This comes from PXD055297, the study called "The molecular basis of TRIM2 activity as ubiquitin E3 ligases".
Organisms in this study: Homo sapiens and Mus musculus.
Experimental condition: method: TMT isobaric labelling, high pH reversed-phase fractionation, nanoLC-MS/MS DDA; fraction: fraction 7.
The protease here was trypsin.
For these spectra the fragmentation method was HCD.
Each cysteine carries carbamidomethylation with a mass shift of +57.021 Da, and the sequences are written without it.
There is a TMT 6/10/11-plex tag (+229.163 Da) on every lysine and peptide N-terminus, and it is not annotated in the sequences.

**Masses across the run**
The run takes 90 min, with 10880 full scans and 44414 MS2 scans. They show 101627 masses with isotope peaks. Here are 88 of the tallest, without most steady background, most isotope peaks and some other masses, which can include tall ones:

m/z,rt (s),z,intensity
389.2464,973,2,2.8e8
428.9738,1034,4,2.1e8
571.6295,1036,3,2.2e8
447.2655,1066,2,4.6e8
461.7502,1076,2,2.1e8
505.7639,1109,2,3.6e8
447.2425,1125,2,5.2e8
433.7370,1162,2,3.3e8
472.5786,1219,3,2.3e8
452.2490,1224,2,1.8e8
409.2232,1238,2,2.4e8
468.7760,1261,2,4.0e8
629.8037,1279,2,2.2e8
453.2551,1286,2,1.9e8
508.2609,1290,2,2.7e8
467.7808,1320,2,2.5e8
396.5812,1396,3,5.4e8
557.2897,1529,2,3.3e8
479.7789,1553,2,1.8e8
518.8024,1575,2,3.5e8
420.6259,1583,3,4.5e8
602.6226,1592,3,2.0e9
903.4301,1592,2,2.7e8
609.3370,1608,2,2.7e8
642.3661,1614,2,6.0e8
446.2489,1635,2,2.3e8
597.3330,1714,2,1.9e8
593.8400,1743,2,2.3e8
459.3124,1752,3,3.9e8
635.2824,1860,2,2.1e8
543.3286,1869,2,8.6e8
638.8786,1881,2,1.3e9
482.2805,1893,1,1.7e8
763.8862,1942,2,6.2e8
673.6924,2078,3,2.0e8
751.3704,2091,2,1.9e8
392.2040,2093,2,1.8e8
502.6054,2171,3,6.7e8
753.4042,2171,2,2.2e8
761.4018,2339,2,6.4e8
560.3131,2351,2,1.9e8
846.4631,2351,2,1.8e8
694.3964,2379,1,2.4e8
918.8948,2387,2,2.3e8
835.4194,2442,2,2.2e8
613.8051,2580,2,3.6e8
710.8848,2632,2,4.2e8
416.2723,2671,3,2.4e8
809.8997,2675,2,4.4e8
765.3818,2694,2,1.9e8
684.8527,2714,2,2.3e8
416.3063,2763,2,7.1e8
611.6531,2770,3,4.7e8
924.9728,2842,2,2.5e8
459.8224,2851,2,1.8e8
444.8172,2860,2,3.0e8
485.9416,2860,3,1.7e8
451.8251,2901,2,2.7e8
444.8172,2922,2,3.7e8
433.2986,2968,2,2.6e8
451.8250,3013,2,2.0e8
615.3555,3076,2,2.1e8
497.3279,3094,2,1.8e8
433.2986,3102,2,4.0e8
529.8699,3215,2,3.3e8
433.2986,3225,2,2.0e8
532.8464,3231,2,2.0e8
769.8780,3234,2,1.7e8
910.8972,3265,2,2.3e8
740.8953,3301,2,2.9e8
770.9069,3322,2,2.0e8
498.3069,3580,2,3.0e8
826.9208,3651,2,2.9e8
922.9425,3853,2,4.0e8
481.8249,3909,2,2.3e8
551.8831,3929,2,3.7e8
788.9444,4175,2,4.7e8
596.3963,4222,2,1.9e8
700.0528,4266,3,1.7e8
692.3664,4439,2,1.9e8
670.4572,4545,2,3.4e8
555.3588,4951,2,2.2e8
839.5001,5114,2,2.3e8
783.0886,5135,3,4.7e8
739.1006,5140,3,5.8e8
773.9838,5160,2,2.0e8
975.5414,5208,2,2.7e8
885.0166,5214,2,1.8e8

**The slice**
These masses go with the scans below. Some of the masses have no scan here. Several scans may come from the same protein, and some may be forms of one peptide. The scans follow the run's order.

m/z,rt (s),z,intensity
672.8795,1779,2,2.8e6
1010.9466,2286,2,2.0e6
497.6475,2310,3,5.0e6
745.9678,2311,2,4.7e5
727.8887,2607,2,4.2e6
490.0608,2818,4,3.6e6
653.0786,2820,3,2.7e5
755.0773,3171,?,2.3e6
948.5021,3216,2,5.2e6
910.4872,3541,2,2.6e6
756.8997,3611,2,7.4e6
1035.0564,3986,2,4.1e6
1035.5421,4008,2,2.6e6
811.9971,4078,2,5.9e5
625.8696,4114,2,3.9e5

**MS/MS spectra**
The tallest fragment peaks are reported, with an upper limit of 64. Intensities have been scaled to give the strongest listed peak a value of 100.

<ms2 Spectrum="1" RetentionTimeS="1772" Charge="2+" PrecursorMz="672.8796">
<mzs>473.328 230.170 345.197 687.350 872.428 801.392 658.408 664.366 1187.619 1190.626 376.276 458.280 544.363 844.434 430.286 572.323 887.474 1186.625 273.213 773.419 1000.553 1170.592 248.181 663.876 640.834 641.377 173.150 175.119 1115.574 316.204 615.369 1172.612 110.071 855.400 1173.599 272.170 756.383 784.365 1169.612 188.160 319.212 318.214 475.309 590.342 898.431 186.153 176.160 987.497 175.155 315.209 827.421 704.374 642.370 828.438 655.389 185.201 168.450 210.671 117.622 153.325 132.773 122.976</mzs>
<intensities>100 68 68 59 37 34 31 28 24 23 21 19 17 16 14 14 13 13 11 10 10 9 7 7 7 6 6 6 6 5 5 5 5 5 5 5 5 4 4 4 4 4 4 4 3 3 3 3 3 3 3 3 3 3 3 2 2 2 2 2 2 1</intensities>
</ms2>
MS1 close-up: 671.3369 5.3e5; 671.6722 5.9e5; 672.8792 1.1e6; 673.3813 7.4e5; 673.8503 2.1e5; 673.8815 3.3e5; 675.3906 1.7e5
Shortlist: {"DINDNAPK": "99%"}
Protein: Protocadherin Fat 4 (Fat4, Q2PZL6) (or a close relative)
Interpreted peaks: cleaved tag 230.170 | b1 345.197 | y1 376.276 | a2 430.286 | b2 458.280 | y2 473.328 | y3 544.363 | b3 572.323 | y4-NH3 641.377 | y4 658.408 | precursor-H2O^2 663.876 | precursor-NH3^2 664.366 | b4 687.350 | b5-NH3 784.365 | b5 801.392 | a6 844.434 | b6-NH3 855.400 | b6 872.428 | y6 887.474 | y7 1000.553

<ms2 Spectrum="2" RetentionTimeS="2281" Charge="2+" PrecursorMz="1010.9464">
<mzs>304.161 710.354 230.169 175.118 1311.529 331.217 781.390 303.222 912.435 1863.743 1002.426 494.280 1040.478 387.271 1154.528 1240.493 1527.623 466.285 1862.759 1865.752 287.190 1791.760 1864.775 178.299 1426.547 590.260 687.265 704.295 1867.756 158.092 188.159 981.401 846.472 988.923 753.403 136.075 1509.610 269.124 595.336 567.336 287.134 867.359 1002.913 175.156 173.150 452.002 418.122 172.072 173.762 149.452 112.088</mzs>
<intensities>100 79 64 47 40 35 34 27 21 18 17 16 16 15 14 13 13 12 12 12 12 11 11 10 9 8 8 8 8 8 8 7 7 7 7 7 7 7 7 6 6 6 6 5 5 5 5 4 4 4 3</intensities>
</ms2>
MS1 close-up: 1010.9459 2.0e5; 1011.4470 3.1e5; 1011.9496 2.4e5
Shortlist: {"TYTDAMQNYNGNDER": "99%"}
Protein: Tetraspanin-7 (Tspan7, Q62283)
Interpreted peaks: immonium R-NH3 112.088 | immonium Y 136.075 | y1-NH3 158.092 | int(NG) 172.072 | y1 175.118 | cleaved tag 230.169 | y2-NH3 287.134 | a1 303.222 | y2 304.161 | b1 331.217 | a2 466.285 | b2 494.280 | a3 567.336 | y5 590.260 | b3 595.336 | y6-NH3 687.265 | y6 704.295 | b4 710.354 | b5 781.390 | y7 867.359 | b6 912.435 | y8 981.401 | precursor-NH3^2 1002.426 | b7 1040.478 | b8 1154.528 | y10 1240.493 | y11 1311.529 | y12 1426.547 | y13-H2O 1509.610 | y13 1527.623

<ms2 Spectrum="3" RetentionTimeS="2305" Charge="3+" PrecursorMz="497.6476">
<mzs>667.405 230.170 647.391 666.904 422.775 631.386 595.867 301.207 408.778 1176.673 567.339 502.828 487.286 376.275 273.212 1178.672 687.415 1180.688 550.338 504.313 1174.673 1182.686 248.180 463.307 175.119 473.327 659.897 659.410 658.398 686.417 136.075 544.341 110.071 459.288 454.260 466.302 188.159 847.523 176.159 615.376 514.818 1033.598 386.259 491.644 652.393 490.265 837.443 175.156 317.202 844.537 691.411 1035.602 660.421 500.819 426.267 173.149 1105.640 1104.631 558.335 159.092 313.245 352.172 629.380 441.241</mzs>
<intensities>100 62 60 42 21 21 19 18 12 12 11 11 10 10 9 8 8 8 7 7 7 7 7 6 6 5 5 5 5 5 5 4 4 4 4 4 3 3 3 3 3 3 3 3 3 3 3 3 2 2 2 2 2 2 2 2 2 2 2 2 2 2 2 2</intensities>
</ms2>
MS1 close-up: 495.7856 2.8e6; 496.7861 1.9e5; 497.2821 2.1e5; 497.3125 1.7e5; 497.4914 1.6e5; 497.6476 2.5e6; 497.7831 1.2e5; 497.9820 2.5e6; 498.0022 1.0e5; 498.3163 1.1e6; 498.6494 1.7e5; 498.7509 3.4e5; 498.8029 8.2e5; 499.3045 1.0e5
Shortlist: {"AWKPSSK": "99%"}
Protein: Eukaryotic translation initiation factor 4 gamma 1 (Eif4g1, Q6NZJ6)
Interpreted peaks: immonium W 159.092 | cleaved tag 230.170 | a1 273.212 | b1 301.207 | y1 376.275 | b3^2 422.775 | a2 459.288 | y2 463.307 | b2 487.286 | precursor-H2O^3 491.644 | y5^2 502.828 | b5^2 514.818 | y3 550.338 | b6^2 558.335 | y6^2 595.867 | y4-H2O 629.380 | y4 647.391 | b3 844.537

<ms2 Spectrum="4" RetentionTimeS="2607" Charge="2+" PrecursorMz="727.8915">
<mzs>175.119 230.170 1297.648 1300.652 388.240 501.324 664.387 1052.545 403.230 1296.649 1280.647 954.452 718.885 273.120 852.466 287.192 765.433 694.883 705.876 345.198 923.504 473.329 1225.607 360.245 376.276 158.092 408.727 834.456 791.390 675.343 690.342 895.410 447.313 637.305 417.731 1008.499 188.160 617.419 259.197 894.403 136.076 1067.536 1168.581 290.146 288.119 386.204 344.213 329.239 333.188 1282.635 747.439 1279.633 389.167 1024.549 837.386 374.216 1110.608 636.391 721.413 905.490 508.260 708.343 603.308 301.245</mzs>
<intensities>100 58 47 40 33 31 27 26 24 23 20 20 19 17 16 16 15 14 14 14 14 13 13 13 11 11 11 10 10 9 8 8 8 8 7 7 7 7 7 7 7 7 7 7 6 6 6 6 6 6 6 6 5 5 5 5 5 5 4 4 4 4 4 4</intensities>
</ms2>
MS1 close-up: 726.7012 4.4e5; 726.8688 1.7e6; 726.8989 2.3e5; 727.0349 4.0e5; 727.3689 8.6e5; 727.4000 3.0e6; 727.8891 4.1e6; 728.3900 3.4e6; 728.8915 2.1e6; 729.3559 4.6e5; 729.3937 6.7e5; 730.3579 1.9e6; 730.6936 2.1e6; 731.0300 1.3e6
Shortlist: {"GTIYTSAEIDR": "90%"}
Protein: Protocadherin Fat 4 (Fat4, Q2PZL6)
Interpreted peaks: immonium Y 136.076 | y1-NH3 158.092 | y1 175.119 | cleaved tag 230.170 | a1 259.197 | y2-NH3 273.120 | b1 287.192 | int(SAE) 288.119 | y2 290.146 | a2 360.245 | y3-NH3 386.204 | b2 388.240 | int(TSAE) 389.167 | y3 403.230 | a3 473.329 | b3 501.324 | y5 603.308 | a4 636.391 | b4 664.387 | y6 690.342 | precursor-H2O^2 718.885 | b5 765.433 | y7 791.390 | b6-H2O 834.456 | b6 852.466 | b7-H2O 905.490 | b7 923.504 | y8 954.452 | a8 1024.549 | b8 1052.545 | y9 1067.536 | y10 1168.581 | b10 1280.647

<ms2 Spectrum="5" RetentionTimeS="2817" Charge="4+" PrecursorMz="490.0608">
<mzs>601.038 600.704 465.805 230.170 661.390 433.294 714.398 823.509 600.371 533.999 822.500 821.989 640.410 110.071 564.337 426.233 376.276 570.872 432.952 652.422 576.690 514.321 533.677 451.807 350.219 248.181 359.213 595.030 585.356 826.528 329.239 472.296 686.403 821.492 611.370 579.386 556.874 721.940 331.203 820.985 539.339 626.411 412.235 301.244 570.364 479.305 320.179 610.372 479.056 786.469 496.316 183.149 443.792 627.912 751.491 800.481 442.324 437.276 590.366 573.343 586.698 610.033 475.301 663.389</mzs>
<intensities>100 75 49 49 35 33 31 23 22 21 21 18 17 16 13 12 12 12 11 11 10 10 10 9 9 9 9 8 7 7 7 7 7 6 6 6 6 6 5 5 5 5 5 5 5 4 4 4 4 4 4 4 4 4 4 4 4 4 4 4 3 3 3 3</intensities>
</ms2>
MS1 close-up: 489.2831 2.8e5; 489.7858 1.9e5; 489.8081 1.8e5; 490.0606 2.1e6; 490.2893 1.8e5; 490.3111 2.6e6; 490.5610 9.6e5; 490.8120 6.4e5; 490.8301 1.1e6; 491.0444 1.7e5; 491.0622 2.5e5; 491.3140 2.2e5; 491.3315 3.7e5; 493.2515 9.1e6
Shortlist: {"EITKPLRPMGK": "99%"}
Protein: Eukaryotic translation initiation factor 4 gamma 1 (Eif4g1, Q6NZJ6)
Interpreted peaks: cleaved tag 230.170 | b1 359.213 | y1 376.276 | b7^3 432.952 | y2 433.294 | b4^2 465.805 | b2 472.296 | y10^3 533.677 | y3 564.337 | b6^2 570.872 | b3 573.343 | b7-NH3^2 640.410 | y4 661.390

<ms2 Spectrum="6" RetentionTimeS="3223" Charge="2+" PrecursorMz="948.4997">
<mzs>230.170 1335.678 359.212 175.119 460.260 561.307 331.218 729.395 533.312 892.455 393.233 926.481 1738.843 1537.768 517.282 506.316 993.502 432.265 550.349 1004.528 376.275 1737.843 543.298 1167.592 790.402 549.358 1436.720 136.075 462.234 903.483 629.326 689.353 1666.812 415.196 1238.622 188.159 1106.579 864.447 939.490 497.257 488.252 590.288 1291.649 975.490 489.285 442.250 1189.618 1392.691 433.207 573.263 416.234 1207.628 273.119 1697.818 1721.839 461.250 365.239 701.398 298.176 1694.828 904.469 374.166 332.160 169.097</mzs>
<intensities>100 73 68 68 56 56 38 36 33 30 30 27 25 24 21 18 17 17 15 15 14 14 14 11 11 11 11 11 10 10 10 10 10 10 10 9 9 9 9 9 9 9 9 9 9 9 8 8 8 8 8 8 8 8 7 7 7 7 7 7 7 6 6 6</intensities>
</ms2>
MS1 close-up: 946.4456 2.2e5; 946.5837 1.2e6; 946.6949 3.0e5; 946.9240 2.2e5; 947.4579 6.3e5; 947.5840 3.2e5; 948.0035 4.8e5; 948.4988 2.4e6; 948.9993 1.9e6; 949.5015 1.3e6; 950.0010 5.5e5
Shortlist: {"ETTPAYTLTVQATDR": "99%"}
Protein: Protocadherin Fat 4 (Fat4, Q2PZL6)
Interpreted peaks: immonium Y 136.075 | int(PA) 169.097 | y1 175.119 | cleaved tag 230.170 | y2-NH3 273.119 | a1 331.218 | int(PAY) 332.160 | b1 359.212 | y3-NH3 374.166 | a2 432.265 | int(TPAY) 433.207 | b2-H2O 442.250 | b2 460.260 | y4 462.234 | a3 533.312 | b3-H2O 543.298 | b3 561.307 | y5-NH3 573.263 | y5 590.288 | y6 689.353 | a5 701.398 | b5 729.395 | y7 790.402 | b6 892.455 | y8 903.483 | precursor-H2O^2 939.490 | b7-H2O 975.490 | b7 993.502 | y9 1004.528 | b8 1106.579 | y10 1167.592 | b9-H2O 1189.618 | b9 1207.628 | y11 1238.622 | y12 1335.678 | y13 1436.720 | y14 1537.768 | b14 1721.839

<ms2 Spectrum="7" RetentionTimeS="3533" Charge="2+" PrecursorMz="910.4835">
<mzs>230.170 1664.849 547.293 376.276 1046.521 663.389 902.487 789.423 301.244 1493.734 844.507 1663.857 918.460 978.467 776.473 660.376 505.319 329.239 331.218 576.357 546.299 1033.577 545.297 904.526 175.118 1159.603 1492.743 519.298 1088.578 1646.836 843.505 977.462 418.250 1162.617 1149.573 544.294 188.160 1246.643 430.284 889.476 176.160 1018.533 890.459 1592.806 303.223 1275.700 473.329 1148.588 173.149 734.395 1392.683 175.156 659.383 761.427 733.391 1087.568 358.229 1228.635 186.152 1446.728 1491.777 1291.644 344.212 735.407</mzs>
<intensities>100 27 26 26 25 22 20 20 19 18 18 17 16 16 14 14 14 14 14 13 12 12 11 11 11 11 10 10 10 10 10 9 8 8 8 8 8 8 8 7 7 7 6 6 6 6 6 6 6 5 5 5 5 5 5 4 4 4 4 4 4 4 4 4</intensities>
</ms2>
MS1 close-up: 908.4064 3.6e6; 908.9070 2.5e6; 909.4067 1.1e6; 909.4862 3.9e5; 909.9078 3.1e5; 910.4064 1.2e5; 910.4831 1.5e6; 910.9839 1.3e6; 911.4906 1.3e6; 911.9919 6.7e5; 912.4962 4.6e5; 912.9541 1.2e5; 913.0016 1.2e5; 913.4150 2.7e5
Shortlist: {"VTTSDEDIGINAISR": "90%"}
Protein: Protocadherin Fat 4 (Fat4, Q2PZL6)
Interpreted peaks: y1 175.118 | cleaved tag 230.170 | a1 301.244 | b1 329.239 | b2 430.284 | y10^2 544.294 | b5 733.391 | y8 843.505 | b7 977.462 | y10 1087.568

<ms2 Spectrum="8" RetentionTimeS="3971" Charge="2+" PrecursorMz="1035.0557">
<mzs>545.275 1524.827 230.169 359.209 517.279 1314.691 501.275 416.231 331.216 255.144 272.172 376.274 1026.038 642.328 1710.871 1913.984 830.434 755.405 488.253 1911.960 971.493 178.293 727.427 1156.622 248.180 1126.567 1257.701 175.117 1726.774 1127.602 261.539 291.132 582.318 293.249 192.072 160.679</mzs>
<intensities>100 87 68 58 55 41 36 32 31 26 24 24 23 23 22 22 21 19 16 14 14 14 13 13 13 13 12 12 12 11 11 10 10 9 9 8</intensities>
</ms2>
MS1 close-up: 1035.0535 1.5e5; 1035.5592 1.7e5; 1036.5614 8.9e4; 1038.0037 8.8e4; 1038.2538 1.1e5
Shortlist: {"EGEPIGTNVISIEAASPR": "99%"}
Protein: Protocadherin Fat 4 (Fat4, Q2PZL6)
Interpreted peaks: y1 175.117 | cleaved tag 230.169 | y2-NH3 255.144 | y2 272.172 | a1 331.216 | b1 359.209 | b2 416.231 | y5 501.275 | a3 517.279 | b3 545.275 | int(PIGTNV) 582.318 | b4 642.328 | b5 755.405 | y8 830.434 | precursor-H2O^2 1026.038 | b9 1126.567 | y11 1156.622 | y13 1314.691 | y15 1524.827 | y17 1710.871

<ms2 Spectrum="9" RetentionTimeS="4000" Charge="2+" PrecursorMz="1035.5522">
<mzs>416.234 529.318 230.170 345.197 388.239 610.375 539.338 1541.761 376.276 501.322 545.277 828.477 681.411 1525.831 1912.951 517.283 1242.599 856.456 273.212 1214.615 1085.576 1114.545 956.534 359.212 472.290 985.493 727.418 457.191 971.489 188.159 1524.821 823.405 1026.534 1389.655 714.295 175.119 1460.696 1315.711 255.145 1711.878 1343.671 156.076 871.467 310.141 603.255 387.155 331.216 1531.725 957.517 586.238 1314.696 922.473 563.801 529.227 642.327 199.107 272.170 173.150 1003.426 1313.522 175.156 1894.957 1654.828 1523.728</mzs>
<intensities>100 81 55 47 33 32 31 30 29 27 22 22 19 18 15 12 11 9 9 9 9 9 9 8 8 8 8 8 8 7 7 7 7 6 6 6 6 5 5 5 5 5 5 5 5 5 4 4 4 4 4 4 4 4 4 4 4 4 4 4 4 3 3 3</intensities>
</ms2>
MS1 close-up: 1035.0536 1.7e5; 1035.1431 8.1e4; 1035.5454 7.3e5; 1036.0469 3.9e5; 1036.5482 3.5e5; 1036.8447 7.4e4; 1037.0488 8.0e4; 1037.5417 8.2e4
Shortlist: {"EGEPIGTNVISIEAASPR via the M+1 peak": "25%"}
Protein: Protocadherin Fat 4 (Fat4, Q2PZL6), if the peptide is right
Interpreted peaks: y1 175.119 | cleaved tag 230.170 | y2-NH3 255.145 | y2 272.170 | a1 331.216 | b1 359.212 | a2 388.239 | b2 416.234 | a3 517.283 | b3 545.277 | b4 642.327 | precursor-NH3^2 1026.534 | y13 1314.696 | y13+i 1315.711 | y15 1524.821 | y15+i 1525.831

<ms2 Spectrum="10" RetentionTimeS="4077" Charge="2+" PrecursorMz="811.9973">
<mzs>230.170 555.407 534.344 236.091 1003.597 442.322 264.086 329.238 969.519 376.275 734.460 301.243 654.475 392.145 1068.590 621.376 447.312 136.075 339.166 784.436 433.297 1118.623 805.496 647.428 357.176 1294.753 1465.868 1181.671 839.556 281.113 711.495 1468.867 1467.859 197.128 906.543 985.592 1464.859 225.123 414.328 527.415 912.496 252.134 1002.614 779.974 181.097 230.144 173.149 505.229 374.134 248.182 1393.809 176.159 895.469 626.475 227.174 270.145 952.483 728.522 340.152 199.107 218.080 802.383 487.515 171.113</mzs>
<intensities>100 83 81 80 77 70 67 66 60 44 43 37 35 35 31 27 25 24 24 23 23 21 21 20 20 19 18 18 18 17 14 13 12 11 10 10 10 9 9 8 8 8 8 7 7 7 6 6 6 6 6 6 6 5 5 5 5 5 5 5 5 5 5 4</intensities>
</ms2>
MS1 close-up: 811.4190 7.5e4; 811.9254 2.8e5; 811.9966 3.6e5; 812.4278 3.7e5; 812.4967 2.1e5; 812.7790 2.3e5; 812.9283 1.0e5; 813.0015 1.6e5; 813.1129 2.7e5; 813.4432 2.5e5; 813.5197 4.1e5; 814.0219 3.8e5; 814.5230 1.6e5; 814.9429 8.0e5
Shortlist: {"VLLVGQYSTGK": "99%"}
Protein: EH domain-containing protein 1 (Ehd1, Q9WVK4) (or a close relative)
Interpreted peaks: immonium Y 136.075 | int(LL) 227.174 | cleaved tag 230.170 | a1 301.243 | b1 329.238 | y1 376.275 | a2 414.328 | y2 433.297 | b2 442.322 | a3 527.415 | y3 534.344 | b3 555.407 | y4 621.376 | a4 626.475 | b4 654.475 | b5 711.495 | y5 784.436 | b6 839.556 | y6-NH3 895.469 | y6 912.496 | y7-NH3 952.483 | y7 969.519 | b7-NH3 985.592 | b7 1002.614 | y8 1068.590 | y9 1181.671 | y10 1294.753

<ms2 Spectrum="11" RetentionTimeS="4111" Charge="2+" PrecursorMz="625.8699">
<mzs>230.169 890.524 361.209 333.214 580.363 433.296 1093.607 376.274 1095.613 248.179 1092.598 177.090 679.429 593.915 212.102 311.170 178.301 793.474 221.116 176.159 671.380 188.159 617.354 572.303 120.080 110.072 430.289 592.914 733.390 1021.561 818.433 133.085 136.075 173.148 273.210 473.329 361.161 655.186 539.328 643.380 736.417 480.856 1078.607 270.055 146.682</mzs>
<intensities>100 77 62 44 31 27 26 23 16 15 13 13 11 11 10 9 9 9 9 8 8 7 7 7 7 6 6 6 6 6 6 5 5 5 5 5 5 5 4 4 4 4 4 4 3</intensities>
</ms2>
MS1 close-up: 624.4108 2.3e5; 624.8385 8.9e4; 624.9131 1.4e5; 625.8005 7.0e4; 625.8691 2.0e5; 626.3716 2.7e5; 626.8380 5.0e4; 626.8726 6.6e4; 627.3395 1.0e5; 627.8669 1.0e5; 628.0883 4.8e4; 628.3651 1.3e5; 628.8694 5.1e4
Shortlist: {"MPNVFGK": "99%"}
Protein: EH domain-containing protein 1 (Ehd1, Q9WVK4)
Interpreted peaks: immonium F 120.080 | int(PN) 212.102 | cleaved tag 230.169 | int(PNV) 311.170 | a1 333.214 | b1 361.209 | y1 376.274 | y2 433.296 | b3 572.303 | y3 580.363 | precursor-NH3^2 617.354 | y4 679.429 | y5 793.474 | b5 818.433 | y6 890.524

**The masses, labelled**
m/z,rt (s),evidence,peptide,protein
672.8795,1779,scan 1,DINDNAPK,Fat4 (or a close relative)
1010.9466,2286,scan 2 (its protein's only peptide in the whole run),TYTDAMQNYNGNDER,Tspan7 (rests on one peptide)
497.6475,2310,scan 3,AWKPSSK,Eif4g1
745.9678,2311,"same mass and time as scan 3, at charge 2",AWKPSSK,Eif4g1
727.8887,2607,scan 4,GTIYTSAEIDR,Fat4
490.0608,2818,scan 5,EITKPLRPMGK,Eif4g1
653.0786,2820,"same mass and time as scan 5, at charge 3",EITKPLRPMGK,Eif4g1
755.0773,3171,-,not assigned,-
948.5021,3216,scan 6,ETTPAYTLTVQATDR,Fat4
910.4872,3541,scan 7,VTTSDEDIGINAISR,Fat4
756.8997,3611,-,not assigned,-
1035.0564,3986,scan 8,EGEPIGTNVISIEAASPR,Fat4
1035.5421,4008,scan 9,EGEPIGTNVISIEAASPR via the M+1 peak (only a guess),"Fat4, if the peptide is right"
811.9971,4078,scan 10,VLLVGQYSTGK,Ehd1 (or a close relative)
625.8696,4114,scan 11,MPNVFGK,Ehd1

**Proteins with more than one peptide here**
- Scans 1, 4, 6, 7 and 8: 5 peptides of Protocadherin Fat 4 (Fat4, Q2PZL6). These scans cover residues 1202-1209, 1476-1486, 1640-1657, 2220-2234 and 2796-2810 of its 4981 residues. 1 of the peptides could also come from a close relative. Scan 9 may belong here too.
- Scans 3 and 5: 2 peptides of Eukaryotic translation initiation factor 4 gamma 1 (Eif4g1, Q6NZJ6). These scans cover residues 737-743 and 1361-1371 of its 1600 residues.
- Scans 10 and 11: 2 peptides of EH domain-containing protein 1 (Ehd1, Q9WVK4). These scans cover residues 61-71 and 318-324 of its 534 residues. 1 of the peptides could also come from a close relative.